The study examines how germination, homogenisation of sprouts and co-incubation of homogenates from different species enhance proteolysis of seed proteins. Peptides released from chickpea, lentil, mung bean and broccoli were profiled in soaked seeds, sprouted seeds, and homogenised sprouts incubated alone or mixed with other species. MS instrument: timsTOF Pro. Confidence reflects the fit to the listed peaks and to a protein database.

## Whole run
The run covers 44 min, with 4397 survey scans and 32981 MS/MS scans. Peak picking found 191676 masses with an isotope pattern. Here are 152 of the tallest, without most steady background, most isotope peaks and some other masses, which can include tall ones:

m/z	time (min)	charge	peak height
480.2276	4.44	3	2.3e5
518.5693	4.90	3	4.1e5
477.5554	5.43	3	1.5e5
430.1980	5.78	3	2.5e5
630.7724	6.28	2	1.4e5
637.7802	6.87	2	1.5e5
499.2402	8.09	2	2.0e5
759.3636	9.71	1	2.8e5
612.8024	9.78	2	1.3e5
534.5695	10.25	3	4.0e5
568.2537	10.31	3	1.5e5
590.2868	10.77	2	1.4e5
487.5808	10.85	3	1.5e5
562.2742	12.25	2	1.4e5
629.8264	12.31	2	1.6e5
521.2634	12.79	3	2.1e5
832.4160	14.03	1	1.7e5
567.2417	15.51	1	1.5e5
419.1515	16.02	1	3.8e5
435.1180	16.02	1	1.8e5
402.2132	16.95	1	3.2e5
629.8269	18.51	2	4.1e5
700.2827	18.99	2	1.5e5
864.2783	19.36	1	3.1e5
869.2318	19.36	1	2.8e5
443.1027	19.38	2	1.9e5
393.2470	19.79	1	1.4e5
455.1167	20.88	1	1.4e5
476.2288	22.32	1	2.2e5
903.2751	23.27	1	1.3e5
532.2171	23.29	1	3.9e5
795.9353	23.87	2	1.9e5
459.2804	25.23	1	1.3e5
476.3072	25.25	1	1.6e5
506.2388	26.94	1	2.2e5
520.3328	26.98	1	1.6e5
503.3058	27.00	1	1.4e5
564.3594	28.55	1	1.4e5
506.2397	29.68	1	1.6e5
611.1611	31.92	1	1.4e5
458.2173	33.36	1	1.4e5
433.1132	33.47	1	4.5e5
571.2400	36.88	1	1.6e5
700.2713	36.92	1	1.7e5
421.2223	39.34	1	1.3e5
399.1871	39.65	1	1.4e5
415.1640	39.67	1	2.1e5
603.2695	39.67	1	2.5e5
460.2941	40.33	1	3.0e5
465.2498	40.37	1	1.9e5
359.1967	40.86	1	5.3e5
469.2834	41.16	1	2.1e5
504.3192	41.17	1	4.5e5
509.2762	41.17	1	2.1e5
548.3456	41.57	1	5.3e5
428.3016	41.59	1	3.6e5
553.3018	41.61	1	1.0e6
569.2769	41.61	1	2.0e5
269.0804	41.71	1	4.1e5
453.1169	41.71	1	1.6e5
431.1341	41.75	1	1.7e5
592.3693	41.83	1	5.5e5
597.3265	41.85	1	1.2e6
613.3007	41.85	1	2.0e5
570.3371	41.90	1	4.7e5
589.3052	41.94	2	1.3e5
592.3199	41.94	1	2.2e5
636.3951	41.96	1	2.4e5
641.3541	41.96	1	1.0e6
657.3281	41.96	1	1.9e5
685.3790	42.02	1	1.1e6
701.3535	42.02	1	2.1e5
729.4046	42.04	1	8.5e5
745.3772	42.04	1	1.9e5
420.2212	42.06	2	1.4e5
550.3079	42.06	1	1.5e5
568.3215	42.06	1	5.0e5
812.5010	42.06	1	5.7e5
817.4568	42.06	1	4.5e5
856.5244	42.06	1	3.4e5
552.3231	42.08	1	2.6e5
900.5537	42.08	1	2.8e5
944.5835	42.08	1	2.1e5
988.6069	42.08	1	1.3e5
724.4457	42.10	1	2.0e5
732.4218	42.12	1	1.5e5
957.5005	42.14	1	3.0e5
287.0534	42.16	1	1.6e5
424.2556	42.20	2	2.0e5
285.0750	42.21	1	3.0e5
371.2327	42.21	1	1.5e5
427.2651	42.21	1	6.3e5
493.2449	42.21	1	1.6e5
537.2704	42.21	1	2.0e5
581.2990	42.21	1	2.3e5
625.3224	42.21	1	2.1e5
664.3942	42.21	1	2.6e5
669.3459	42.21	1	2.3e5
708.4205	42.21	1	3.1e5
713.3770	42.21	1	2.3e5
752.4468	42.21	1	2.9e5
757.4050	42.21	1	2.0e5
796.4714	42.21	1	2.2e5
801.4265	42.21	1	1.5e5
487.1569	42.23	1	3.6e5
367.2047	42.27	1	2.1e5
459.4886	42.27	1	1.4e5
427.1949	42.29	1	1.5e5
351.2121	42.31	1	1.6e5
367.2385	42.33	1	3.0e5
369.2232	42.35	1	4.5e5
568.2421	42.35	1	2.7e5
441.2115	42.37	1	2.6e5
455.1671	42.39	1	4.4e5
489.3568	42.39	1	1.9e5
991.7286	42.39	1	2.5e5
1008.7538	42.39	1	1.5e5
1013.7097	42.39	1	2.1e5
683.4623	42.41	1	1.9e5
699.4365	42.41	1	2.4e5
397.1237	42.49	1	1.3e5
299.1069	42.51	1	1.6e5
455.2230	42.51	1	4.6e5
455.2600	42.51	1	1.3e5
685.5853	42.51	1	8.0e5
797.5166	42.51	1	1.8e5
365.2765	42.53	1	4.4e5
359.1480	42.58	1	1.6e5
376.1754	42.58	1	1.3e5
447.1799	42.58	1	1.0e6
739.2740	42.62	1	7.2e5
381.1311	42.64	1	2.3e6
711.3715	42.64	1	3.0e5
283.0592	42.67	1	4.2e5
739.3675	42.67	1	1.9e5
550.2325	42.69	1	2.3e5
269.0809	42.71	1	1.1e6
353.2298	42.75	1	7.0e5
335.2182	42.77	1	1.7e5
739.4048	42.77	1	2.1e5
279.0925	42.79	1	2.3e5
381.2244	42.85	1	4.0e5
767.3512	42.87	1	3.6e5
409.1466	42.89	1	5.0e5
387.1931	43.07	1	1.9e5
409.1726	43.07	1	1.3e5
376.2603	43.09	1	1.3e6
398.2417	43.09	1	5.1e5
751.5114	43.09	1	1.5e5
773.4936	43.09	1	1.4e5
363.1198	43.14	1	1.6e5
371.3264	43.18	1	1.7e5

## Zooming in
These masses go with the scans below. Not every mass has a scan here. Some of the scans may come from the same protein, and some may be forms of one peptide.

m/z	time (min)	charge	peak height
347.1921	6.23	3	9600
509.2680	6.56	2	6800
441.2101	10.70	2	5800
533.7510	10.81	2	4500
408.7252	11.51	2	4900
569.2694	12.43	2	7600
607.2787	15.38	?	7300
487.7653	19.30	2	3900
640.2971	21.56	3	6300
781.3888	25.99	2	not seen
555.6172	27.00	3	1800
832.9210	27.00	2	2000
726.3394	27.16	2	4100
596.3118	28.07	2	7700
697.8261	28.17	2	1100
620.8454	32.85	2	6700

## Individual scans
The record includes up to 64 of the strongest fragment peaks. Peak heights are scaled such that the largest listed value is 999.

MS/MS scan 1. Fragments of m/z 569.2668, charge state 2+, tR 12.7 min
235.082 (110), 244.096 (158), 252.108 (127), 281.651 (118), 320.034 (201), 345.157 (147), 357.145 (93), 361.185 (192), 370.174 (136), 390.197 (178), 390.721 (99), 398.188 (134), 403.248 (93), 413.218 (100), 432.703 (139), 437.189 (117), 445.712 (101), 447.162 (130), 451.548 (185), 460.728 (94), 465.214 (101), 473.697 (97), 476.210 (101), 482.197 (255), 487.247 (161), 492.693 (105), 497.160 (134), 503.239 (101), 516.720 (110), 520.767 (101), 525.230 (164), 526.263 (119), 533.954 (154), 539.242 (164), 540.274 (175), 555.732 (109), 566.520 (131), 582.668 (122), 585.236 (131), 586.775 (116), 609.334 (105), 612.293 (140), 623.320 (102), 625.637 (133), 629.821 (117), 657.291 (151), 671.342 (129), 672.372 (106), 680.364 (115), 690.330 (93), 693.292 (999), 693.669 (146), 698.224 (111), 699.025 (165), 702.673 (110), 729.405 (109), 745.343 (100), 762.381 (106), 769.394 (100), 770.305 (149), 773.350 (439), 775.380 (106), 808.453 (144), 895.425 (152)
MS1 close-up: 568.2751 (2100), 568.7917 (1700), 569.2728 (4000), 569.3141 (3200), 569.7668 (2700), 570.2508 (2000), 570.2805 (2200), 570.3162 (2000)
Peak identities: none made
Candidate: unknown

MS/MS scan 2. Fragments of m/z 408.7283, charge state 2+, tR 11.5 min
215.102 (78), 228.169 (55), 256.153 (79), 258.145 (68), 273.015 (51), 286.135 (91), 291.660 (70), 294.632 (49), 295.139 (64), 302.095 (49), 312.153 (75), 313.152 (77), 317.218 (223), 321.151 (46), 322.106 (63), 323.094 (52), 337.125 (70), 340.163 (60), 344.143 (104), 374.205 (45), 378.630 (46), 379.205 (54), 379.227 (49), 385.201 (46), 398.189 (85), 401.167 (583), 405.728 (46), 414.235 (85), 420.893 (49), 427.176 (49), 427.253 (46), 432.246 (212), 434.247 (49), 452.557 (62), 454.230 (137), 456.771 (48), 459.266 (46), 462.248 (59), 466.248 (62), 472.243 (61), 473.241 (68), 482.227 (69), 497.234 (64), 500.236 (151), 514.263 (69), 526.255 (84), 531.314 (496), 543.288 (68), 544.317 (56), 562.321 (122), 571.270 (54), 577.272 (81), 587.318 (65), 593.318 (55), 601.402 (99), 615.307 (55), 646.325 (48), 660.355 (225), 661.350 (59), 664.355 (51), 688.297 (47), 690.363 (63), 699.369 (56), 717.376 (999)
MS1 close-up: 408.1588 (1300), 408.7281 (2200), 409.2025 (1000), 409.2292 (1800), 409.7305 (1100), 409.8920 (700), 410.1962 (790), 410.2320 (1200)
Peak identities:
m/z 317.218: y3
m/z 432.246: y4
m/z 531.314: y5
m/z 660.355: y6
m/z 717.376: y7
m/z 286.135: b3
m/z 385.201: b4
m/z 500.236: b5
m/z 414.235: y4-H2O
m/z 699.369: y7-H2O
m/z 482.227: b5-H2O
m/z 258.145: a3
m/z 215.102: internal-VD
m/z 344.143: internal-EVD
m/z 401.167: internal-GEVD
Candidate: VGEVDVAK
ID confidence: 0.99
Protein: Uncharacterized protein LOC101495759 (LOC101495759, A0A1S2XUE3)

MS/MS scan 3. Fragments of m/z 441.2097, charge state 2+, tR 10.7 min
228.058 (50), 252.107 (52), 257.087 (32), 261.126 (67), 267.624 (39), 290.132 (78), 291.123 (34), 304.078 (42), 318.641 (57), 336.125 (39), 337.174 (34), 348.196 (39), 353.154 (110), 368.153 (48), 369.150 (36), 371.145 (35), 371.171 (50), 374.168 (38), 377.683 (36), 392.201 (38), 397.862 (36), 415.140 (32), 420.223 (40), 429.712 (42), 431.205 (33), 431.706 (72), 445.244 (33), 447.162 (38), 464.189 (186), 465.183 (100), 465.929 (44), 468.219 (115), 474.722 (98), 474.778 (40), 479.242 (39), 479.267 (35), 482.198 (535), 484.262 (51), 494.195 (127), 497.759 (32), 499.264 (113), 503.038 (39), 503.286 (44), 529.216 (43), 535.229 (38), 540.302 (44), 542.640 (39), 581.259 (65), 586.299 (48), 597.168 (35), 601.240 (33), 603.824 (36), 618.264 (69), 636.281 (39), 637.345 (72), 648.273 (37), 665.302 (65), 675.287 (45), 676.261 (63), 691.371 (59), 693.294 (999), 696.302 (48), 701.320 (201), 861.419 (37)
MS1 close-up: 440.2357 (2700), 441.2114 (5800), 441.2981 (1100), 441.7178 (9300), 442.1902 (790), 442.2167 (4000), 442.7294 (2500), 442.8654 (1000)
Peak identities:
m/z 252.107: b2
m/z 353.154: b3
m/z 482.198: b4
m/z 290.132: b5^2
m/z 636.281: b6
m/z 318.641: b6^2
m/z 693.294: b7
m/z 336.125: b3-NH3
m/z 464.189: b4-H2O
m/z 618.264: b6-H2O
m/z 675.287: b7-H2O
m/z 676.261: b7-NH3
m/z 665.302: a7
Candidate: NHTEPGGLG
ID confidence: 0.99
Protein: Late embryogenesis abundant protein D-34-like (LOC101501996, A0A1S2XXH2)

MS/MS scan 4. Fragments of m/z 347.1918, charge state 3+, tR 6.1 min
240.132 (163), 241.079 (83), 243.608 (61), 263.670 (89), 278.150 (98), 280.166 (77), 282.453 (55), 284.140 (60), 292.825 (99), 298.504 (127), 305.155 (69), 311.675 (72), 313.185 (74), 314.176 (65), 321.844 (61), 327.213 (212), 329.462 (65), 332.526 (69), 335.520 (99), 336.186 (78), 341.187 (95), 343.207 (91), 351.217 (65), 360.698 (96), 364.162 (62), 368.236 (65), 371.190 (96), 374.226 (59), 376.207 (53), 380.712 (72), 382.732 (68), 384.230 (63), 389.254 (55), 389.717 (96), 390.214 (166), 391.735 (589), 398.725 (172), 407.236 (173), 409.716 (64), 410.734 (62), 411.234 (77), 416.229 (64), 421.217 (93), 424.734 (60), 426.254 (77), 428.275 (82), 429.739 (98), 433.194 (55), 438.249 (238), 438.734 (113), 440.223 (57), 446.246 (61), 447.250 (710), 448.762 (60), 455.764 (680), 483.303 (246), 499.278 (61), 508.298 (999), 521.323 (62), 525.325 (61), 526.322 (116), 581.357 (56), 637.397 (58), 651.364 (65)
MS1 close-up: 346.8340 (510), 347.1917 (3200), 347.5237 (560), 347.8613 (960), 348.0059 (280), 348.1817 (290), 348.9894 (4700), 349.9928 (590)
Peak identities:
m/z 343.207: y5^2
m/z 391.735: y6^2
m/z 455.764: y7^2
m/z 382.732: y6-H2O^2
m/z 447.250: y7-NH3^2
m/z 241.079: b2-NH3
m/z 341.187: precursor-H2O^3
Candidate: EQPERPKR
ID confidence: 0.60
Protein: Late embryogenesis abundant protein D-34-like (LOC101501996, A0A1S2XXH2), if the peptide is right

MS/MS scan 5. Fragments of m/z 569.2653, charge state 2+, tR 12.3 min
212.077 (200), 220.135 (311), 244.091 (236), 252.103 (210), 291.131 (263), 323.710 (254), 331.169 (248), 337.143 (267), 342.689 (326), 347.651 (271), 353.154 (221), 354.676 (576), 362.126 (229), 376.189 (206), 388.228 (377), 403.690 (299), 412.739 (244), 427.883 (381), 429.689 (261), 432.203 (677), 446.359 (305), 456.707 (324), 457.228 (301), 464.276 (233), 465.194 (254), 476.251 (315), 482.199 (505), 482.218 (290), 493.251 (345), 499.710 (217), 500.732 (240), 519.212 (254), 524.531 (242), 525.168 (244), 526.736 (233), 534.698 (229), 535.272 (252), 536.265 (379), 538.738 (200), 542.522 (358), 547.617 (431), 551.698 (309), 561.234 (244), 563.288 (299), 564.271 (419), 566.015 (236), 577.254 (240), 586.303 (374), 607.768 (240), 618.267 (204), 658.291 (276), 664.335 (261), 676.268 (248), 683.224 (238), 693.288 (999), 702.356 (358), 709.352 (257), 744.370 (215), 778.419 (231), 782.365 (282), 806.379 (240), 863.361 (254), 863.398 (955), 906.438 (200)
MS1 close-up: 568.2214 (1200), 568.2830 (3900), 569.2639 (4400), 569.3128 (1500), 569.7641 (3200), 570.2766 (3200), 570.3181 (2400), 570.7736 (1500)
Relative to scan 3, the neutral mass is about 256.11 Da heavier. Shared peaks include scan 3's b3, b4 and b7.
Peak identities:
m/z 353.154: b3
m/z 482.199: b4
m/z 693.288: b7
m/z 806.379: b8
m/z 403.690: b8^2
m/z 863.398: b9
m/z 432.203: b9^2
m/z 561.234: b5-H2O
m/z 618.267: b6-H2O
m/z 676.268: b7-NH3
Candidate: NHTEPGGLGANA
ID confidence: 0.65
Protein: Late embryogenesis abundant protein D-34-like (LOC101501996, A0A1S2XXH2), if the peptide is right

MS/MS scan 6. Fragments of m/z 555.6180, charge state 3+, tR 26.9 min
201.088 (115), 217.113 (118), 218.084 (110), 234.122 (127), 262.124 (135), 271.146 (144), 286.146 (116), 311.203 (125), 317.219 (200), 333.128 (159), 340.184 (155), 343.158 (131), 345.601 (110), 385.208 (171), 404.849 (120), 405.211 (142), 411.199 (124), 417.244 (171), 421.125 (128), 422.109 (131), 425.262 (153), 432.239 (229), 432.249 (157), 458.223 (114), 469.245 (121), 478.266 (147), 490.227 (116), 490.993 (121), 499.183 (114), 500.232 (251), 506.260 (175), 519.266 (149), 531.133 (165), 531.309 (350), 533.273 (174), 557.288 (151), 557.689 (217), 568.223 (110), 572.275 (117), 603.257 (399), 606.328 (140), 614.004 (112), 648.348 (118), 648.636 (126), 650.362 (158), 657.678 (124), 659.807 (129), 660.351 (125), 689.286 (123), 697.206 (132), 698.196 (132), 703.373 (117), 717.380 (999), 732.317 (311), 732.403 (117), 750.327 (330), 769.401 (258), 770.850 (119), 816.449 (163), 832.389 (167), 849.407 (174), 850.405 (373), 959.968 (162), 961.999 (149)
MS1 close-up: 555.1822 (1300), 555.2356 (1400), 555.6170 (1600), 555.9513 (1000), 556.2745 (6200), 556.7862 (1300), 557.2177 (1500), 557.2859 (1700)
Compared with scan 2, this peptide measures about 848.39 Da heavier. The peaks in common include scan 2's y3, y4, y5, y6 and y7.
Peak identities:
m/z 317.219: y3
m/z 432.249: y4
m/z 531.309: y5
m/z 660.351: y6
m/z 717.380: y7
m/z 816.449: y8
m/z 603.257: b5
m/z 750.327: b6
m/z 849.407: b7
m/z 732.317: b6-H2O
m/z 385.208: internal-VVGE
m/z 405.211: internal-KEF
m/z 506.260: internal-TKEF
Candidate: DETKEFVVGEVDVAK
ID confidence: 0.99
Protein: Uncharacterized protein LOC101495759 (LOC101495759, A0A1S2XUE3)

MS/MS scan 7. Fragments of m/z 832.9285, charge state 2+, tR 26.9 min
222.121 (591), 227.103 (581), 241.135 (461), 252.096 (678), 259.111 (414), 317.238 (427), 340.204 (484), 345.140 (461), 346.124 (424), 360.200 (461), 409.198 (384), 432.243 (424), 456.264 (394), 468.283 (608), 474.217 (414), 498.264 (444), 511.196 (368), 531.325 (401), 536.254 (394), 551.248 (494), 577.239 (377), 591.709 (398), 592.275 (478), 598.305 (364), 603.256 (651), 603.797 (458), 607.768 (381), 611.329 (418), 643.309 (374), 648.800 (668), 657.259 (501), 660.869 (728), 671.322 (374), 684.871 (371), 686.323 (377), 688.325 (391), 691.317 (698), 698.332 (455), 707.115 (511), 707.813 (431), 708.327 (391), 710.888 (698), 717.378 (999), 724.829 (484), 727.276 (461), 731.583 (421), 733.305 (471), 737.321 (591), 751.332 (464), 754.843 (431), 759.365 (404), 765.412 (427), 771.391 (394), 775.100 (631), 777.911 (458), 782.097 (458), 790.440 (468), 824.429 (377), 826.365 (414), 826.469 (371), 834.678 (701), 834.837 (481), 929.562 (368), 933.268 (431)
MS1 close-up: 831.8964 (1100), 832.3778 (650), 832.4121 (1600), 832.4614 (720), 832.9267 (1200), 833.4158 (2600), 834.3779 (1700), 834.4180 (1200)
Peak identities: none made
Candidate: unidentified

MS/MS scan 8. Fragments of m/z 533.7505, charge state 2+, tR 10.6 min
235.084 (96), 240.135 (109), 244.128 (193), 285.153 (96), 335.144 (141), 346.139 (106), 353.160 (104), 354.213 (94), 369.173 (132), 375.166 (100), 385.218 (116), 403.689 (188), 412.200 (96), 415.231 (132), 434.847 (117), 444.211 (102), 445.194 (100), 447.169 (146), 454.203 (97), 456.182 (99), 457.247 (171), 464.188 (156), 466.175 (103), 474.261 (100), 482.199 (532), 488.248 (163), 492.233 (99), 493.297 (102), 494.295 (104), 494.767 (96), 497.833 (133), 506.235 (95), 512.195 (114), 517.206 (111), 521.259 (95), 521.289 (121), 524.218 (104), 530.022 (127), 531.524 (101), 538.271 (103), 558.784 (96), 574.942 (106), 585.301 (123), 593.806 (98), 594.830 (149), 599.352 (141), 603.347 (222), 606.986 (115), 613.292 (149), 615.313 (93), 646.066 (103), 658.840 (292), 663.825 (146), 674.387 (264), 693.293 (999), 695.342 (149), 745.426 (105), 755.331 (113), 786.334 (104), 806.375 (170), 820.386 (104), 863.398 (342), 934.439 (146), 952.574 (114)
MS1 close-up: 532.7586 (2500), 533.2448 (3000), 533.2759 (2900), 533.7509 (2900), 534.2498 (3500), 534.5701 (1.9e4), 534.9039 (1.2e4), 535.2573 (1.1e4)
Against scan 3, this peptide measures about 185.08 Da heavier. The peaks in common include scan 3's b3, b4 and b7.
Peak identities:
m/z 488.248: y6
m/z 585.301: y7
m/z 353.160: b3
m/z 482.199: b4
m/z 693.293: b7
m/z 806.375: b8
m/z 403.689: b8^2
m/z 863.398: b9
m/z 934.439: b10
m/z 235.084: b2-NH3
m/z 335.144: b3-H2O
m/z 464.188: b4-H2O
m/z 454.203: a4
Candidate: NHTEPGGLGAN
ID confidence: 0.99
Protein: Late embryogenesis abundant protein D-34-like (LOC101501996, A0A1S2XXH2)

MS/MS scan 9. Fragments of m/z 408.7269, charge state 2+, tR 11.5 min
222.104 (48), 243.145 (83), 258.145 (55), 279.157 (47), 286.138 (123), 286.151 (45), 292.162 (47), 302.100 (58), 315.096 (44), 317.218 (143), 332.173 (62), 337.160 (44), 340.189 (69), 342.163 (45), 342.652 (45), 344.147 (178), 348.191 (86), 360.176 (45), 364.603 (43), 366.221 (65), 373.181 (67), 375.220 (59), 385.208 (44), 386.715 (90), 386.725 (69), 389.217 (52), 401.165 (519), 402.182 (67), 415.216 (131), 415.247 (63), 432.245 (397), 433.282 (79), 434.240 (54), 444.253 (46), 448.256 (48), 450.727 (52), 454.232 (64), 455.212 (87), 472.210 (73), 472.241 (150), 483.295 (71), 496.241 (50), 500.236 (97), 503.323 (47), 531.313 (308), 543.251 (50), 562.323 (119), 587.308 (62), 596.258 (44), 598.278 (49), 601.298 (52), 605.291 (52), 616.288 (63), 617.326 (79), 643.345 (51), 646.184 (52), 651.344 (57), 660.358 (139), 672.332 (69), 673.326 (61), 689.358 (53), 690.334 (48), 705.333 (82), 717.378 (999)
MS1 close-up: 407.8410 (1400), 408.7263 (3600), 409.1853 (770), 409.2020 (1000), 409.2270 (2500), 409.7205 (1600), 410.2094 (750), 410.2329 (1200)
The same precursor as scan 2 and at about the same time. The peaks in common include that scan's b3, b4, b5, y3, y4, y5, y6 and y7.
Peak identities:
m/z 317.218: y3
m/z 432.245: y4
m/z 531.313: y5
m/z 660.358: y6
m/z 717.378: y7
m/z 286.138: b3
m/z 385.208: b4
m/z 500.236: b5
m/z 415.216: y4-NH3
m/z 258.145: a3
m/z 472.241: a5
m/z 344.147: internal-EVD
m/z 401.165: internal-GEVD
Candidate: VGEVDVAK
ID confidence: 0.99
Protein: Uncharacterized protein LOC101495759 (LOC101495759, A0A1S2XUE3)

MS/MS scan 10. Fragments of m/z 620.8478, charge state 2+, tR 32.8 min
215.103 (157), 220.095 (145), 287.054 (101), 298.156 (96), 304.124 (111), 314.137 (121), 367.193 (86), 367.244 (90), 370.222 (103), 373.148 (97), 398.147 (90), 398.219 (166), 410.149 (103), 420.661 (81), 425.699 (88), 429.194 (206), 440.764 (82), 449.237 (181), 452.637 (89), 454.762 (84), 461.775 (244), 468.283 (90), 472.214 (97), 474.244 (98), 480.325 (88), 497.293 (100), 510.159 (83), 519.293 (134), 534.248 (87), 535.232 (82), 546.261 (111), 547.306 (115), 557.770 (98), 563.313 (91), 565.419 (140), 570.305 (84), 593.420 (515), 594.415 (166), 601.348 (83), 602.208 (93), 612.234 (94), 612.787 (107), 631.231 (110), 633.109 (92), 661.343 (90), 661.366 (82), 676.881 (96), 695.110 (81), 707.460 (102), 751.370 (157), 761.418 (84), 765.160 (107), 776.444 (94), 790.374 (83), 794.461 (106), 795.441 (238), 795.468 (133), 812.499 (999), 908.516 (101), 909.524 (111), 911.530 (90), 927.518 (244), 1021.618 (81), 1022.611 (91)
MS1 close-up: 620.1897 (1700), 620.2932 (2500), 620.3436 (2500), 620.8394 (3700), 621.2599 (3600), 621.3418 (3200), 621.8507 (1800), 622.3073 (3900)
Peak identities:
m/z 220.095: y2
m/z 812.499: y7
m/z 927.518: y8
m/z 215.103: b2
m/z 429.194: b4
m/z 795.441: b7
m/z 398.219: b7^2
m/z 908.516: b8
m/z 454.762: b8^2
m/z 1021.618: b9
m/z 795.468: y7-NH3
m/z 909.524: y8-H2O
m/z 367.244: internal-PRL
m/z 480.325: internal-PRLI
Candidate: VDVDPRLILNS
ID confidence: 0.99
Protein: Uncharacterized protein LOC101495759 (LOC101495759, A0A1S2XUE3)

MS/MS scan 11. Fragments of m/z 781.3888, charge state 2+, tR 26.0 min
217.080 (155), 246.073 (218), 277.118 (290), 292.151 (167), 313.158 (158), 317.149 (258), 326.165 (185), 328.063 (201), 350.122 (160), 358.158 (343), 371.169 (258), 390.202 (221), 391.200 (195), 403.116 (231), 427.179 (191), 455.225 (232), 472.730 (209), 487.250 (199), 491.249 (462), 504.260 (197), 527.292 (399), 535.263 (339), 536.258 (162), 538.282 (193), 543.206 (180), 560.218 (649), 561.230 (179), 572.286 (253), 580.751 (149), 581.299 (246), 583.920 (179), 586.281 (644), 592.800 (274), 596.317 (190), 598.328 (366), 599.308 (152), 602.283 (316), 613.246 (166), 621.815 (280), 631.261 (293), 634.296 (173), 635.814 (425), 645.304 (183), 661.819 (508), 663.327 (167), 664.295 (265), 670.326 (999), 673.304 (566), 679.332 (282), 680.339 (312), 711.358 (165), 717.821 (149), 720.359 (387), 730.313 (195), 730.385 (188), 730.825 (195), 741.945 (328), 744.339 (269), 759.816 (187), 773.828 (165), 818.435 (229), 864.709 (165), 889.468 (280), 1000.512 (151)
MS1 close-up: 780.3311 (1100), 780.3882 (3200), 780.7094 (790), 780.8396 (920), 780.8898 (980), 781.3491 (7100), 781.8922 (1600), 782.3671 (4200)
Peak identities:
m/z 292.151: y3
m/z 818.435: y8
m/z 889.468: y9
m/z 358.158: b3
m/z 560.218: b5
m/z 673.304: b6
m/z 744.339: b7
m/z 586.281: b11^2
m/z 635.814: b12^2
m/z 679.332: b13^2
m/z 427.179: b4-H2O
m/z 670.326: b13-H2O^2
m/z 720.359: b14-NH3^2
m/z 217.080: a2
m/z 645.304: a6
Candidate: EDISDIAKNQGVSVS
ID confidence: 0.99
Protein: Late embryogenesis abundant protein D-34-like (LOC101501996, A0A1S2XXH2)

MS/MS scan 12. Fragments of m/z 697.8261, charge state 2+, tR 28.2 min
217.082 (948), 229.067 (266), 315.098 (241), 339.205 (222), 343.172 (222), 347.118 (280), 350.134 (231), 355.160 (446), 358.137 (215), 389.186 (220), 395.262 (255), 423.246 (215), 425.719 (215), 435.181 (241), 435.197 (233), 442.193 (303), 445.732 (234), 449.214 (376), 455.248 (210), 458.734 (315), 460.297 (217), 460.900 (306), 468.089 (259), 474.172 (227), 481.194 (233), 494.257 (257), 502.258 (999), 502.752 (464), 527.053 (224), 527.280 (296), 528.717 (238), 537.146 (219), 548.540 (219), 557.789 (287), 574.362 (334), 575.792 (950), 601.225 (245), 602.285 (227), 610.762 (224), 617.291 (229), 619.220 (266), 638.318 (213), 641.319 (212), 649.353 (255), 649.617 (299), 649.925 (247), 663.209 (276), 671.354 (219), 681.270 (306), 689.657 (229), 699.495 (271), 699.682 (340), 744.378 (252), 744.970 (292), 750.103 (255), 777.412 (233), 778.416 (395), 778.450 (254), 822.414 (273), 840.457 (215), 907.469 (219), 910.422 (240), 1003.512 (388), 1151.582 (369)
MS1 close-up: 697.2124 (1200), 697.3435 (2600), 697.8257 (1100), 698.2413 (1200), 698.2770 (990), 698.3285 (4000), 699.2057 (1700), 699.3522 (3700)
Peak identities:
m/z 649.353: y5
m/z 777.412: y6
m/z 1003.512: y8
m/z 502.258: y8^2
m/z 575.792: y9^2
m/z 217.082: a2
Candidate: DEFPEQEPIKY
ID confidence: 0.75
Protein: Late embryogenesis abundant protein D-34-like (LOC101501996, A0A1S2XXH2), if the peptide is right

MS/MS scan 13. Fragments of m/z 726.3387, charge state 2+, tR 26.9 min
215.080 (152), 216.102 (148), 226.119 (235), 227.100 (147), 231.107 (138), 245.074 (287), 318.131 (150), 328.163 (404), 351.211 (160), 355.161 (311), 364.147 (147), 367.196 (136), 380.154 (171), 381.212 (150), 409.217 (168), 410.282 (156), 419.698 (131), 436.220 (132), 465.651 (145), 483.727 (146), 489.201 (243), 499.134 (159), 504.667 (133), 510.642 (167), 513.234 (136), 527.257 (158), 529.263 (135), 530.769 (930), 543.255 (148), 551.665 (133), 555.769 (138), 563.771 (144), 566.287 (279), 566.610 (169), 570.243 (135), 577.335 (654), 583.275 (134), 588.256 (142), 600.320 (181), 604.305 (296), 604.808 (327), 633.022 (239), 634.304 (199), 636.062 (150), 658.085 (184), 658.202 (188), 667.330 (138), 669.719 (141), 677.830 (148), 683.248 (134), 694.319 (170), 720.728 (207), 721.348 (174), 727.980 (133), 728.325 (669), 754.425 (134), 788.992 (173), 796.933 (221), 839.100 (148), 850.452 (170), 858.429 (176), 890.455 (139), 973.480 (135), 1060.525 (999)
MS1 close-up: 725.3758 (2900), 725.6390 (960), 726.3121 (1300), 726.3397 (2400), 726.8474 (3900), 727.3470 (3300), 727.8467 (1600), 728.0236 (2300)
Peak identities:
m/z 367.196: y3
m/z 577.335: y5
m/z 1060.525: y9
m/z 530.769: y9^2
m/z 604.305: y10^2
m/z 245.074: b2
m/z 489.201: b4
m/z 364.147: a3
m/z 355.161: internal-PEQ
m/z 604.808: y10^2 13C
Candidate: DEFPEQEPIKYG
ID confidence: 0.85
Protein: Late embryogenesis abundant protein D-34-like (LOC101501996, A0A1S2XXH2)

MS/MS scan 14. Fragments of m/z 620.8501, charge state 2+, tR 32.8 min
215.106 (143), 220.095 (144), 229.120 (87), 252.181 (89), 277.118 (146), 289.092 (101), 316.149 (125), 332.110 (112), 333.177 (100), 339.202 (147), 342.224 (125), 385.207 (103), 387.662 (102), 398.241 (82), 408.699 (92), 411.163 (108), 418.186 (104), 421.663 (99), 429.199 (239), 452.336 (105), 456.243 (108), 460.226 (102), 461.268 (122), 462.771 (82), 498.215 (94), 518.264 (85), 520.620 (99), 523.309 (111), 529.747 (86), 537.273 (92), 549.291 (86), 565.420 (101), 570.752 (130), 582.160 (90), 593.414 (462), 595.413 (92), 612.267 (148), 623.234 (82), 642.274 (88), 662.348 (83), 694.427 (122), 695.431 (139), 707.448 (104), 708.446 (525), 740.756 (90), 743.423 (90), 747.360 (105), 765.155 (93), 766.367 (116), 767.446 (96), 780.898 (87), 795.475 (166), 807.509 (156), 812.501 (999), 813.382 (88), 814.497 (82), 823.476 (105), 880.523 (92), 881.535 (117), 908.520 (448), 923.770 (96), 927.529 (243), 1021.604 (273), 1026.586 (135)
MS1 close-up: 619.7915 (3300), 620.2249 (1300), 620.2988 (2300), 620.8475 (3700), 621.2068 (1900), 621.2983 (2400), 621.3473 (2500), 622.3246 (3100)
The same precursor as scan 10 and at about the same time. The peaks in common include scan 10's b2, b4, b8, b9, y2, y7 and y8.
Peak identities:
m/z 220.095: y2
m/z 333.177: y3
m/z 812.501: y7
m/z 927.529: y8
m/z 1026.586: y9
m/z 215.106: b2
m/z 429.199: b4
m/z 908.520: b8
m/z 1021.604: b9
m/z 316.149: y3-NH3
m/z 795.475: y7-NH3
m/z 398.241: y7-NH3^2
m/z 880.523: a8
m/z 593.414: internal-PRLIL
Candidate: VDVDPRLILNS
ID confidence: 0.99
Protein: Uncharacterized protein LOC101495759 (LOC101495759, A0A1S2XUE3)

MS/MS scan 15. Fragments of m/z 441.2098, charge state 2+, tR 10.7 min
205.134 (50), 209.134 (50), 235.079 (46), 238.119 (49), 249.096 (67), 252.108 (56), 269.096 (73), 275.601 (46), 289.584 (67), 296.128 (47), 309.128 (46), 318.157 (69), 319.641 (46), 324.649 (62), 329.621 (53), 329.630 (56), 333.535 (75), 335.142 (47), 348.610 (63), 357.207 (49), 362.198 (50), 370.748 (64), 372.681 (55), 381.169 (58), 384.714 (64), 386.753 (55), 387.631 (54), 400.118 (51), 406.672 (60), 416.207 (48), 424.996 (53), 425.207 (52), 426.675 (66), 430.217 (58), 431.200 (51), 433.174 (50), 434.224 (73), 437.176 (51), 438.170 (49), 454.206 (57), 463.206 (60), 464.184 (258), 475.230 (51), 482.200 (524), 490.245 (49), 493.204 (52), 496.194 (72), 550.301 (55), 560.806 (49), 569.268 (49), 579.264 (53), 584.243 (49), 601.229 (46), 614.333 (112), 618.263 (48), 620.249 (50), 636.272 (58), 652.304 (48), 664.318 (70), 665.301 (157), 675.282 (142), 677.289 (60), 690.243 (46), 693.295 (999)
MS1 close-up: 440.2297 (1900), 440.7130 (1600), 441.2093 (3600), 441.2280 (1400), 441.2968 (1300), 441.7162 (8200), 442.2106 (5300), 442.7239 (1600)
The same precursor as scan 3 and at about the same time. The peaks in common include that scan's b2, b4, b6 and b7.
Peak identities:
m/z 252.108: b2
m/z 482.200: b4
m/z 636.272: b6
m/z 693.295: b7
m/z 235.079: b2-NH3
m/z 335.142: b3-H2O
m/z 464.184: b4-H2O
m/z 618.263: b6-H2O
m/z 675.282: b7-H2O
m/z 454.206: a4
m/z 665.301: a7
Candidate: NHTEPGGLG
ID confidence: 0.99
Protein: Late embryogenesis abundant protein D-34-like (LOC101501996, A0A1S2XXH2)

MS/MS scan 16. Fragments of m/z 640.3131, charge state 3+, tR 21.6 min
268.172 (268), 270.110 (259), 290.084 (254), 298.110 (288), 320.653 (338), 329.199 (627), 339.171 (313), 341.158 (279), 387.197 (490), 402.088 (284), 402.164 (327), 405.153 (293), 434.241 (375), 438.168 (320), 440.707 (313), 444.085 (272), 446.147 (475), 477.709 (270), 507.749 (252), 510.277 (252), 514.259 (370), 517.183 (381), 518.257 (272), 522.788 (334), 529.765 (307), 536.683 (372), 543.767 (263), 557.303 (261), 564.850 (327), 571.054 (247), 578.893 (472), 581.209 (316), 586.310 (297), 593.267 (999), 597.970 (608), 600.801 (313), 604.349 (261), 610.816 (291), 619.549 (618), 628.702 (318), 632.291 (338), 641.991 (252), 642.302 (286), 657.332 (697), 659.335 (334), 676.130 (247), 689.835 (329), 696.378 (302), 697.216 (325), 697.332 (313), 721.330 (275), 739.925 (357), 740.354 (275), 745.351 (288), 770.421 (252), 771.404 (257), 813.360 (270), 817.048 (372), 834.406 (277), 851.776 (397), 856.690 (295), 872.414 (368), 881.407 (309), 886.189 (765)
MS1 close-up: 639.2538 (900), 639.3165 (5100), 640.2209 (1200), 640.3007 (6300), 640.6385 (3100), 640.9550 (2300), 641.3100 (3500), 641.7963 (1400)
Peak identities:
m/z 593.267: y5
m/z 721.330: y6
m/z 834.406: y7
m/z 872.414: b8
m/z 507.749: b10^2
m/z 387.197: y3-CH4SO
m/z 657.332: y6-CH4SO
m/z 770.421: y7-CH4SO
m/z 740.354: b7-NH3
Candidate: NKALDQSDAAAIQAAEM(+15.99)R
ID confidence: 0.75
Protein: Late embryogenesis abundant protein D-34-like (LOC101501996, A0A1S2XXH2), if the peptide is right

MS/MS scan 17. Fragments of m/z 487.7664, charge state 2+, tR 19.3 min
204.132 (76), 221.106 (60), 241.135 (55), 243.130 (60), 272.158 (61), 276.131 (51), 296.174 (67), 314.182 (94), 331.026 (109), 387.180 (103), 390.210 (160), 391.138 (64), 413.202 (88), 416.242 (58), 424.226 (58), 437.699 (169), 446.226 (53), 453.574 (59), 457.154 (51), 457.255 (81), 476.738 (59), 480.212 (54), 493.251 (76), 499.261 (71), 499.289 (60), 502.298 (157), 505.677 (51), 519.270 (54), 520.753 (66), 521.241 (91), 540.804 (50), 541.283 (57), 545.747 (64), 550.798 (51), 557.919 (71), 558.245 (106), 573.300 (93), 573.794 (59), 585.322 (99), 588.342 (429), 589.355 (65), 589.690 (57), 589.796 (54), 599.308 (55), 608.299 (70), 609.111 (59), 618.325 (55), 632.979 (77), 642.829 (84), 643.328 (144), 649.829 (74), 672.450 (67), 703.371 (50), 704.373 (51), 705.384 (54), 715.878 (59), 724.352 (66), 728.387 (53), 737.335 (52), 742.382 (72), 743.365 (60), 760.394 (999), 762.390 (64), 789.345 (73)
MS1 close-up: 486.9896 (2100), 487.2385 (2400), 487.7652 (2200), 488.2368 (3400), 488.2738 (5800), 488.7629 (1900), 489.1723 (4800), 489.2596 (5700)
Peak identities:
m/z 390.210: y4
m/z 588.342: y6
m/z 703.371: y7
m/z 760.394: y8
m/z 272.158: b3
m/z 387.180: b4
m/z 585.322: b6
m/z 742.382: y8-H2O
m/z 743.365: y8-NH3
Candidate: TLGDVVSGAR
ID confidence: 0.90
Protein: Late embryogenesis abundant protein D-34-like (LOC101501996, A0A1S2XXH2)

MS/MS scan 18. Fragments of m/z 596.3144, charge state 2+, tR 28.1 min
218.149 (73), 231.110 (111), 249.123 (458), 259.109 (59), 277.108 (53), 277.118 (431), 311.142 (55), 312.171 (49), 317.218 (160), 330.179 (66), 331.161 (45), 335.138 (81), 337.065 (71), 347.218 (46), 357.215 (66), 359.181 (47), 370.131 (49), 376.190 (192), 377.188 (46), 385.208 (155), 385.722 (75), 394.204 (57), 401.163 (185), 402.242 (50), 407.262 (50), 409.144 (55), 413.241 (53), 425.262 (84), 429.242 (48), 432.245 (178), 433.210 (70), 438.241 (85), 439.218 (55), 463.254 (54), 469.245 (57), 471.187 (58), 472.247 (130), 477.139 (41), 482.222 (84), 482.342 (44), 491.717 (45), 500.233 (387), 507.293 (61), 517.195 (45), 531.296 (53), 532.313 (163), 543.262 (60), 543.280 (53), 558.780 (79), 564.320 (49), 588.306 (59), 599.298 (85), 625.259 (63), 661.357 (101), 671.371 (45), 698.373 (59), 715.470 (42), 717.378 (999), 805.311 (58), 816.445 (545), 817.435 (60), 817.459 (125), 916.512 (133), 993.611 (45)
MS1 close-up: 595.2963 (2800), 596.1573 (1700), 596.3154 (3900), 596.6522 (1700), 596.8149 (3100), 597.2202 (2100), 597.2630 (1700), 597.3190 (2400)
Relative to scan 2, this peptide measures about 375.17 Da heavier. Shared peaks include that scan's y3, y4 and y7.
Peak identities:
m/z 218.149: y2
m/z 317.218: y3
m/z 432.245: y4
m/z 717.378: y7
m/z 816.445: y8
m/z 277.118: b2
m/z 376.190: b3
m/z 259.109: b2-H2O
m/z 249.123: a2
m/z 385.208: internal-VVGE
m/z 401.163: internal-GEVD
Candidate: EFVVGEVDVAK
ID confidence: 0.90
Protein: Uncharacterized protein LOC101495759 (LOC101495759, A0A1S2XUE3)

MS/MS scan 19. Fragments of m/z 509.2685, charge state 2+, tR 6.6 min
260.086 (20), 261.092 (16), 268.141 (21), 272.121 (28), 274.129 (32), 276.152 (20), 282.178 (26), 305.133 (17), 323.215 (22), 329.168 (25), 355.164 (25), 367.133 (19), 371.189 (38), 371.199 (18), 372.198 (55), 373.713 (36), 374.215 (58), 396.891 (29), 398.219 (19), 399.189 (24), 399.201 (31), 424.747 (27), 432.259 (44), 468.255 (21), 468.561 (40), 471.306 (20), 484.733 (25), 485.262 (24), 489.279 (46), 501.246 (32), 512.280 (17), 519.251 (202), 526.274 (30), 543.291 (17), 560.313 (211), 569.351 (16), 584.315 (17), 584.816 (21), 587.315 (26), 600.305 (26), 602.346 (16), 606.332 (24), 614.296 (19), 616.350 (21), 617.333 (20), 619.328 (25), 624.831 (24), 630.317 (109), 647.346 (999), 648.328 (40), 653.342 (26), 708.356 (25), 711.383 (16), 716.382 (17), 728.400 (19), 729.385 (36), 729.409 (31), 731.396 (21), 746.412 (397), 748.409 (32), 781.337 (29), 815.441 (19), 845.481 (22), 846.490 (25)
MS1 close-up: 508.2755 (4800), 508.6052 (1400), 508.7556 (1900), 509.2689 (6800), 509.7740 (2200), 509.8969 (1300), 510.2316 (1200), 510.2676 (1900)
Peak identities:
m/z 276.152: y2
m/z 432.259: y3
m/z 560.313: y5
m/z 647.346: y6
m/z 746.412: y7
m/z 373.713: y7^2
m/z 845.481: y8
m/z 272.121: b3
m/z 371.189: b4
m/z 543.291: y5-NH3
m/z 630.317: y6-NH3
m/z 728.400: y7-H2O
m/z 729.385: y7-NH3
m/z 372.198: internal-SGAR
Candidate: GDVVSGAREK
ID confidence: 0.99
Protein: Late embryogenesis abundant protein D-34-like (LOC101501996, A0A1S2XXH2)

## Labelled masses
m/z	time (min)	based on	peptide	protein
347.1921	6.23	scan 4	EQPERPKR (uncertain)	Late embryogenesis abundant protein D-34-like (A0A1S2XXH2), if the peptide is right
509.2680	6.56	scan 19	GDVVSGAREK	Late embryogenesis abundant protein D-34-like (A0A1S2XXH2)
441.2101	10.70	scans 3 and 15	NHTEPGGLG	Late embryogenesis abundant protein D-34-like (A0A1S2XXH2)
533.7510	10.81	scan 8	NHTEPGGLGAN	Late embryogenesis abundant protein D-34-like (A0A1S2XXH2)
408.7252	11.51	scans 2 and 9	VGEVDVAK	Uncharacterized protein LOC101495759 (A0A1S2XUE3)
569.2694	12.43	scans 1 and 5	NHTEPGGLGANA (uncertain)	Late embryogenesis abundant protein D-34-like (A0A1S2XXH2), if the peptide is right
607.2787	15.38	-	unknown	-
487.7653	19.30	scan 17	TLGDVVSGAR	Late embryogenesis abundant protein D-34-like (A0A1S2XXH2)
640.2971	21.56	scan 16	NKALDQSDAAAIQAAEM(+15.99)R (uncertain)	Late embryogenesis abundant protein D-34-like (A0A1S2XXH2), if the peptide is right
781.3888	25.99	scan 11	EDISDIAKNQGVSVS	Late embryogenesis abundant protein D-34-like (A0A1S2XXH2)
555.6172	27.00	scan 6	DETKEFVVGEVDVAK	Uncharacterized protein LOC101495759 (A0A1S2XUE3)
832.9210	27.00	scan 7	unknown	-
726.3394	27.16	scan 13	DEFPEQEPIKYG	Late embryogenesis abundant protein D-34-like (A0A1S2XXH2)
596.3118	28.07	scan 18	EFVVGEVDVAK	Uncharacterized protein LOC101495759 (A0A1S2XUE3)
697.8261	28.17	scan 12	DEFPEQEPIKY (uncertain)	Late embryogenesis abundant protein D-34-like (A0A1S2XXH2), if the peptide is right
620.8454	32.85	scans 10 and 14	VDVDPRLILNS	Uncharacterized protein LOC101495759 (A0A1S2XUE3)

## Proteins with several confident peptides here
- Scans 2, 6, 9, 10, 14 and 18: 4 peptides of Uncharacterized protein LOC101495759 (LOC101495759, A0A1S2XUE3). These scans cover residues 111-125 and 136-146 of its 147 residues.
- Scans 3, 8, 11, 13, 15, 17 and 19: 6 peptides of Late embryogenesis abundant protein D-34-like (LOC101501996, A0A1S2XXH2). These scans cover residues 12-23, 81-95, 174-184 and 202-213 of its 263 residues. Scans 4, 5, 12 and 16 may belong here too.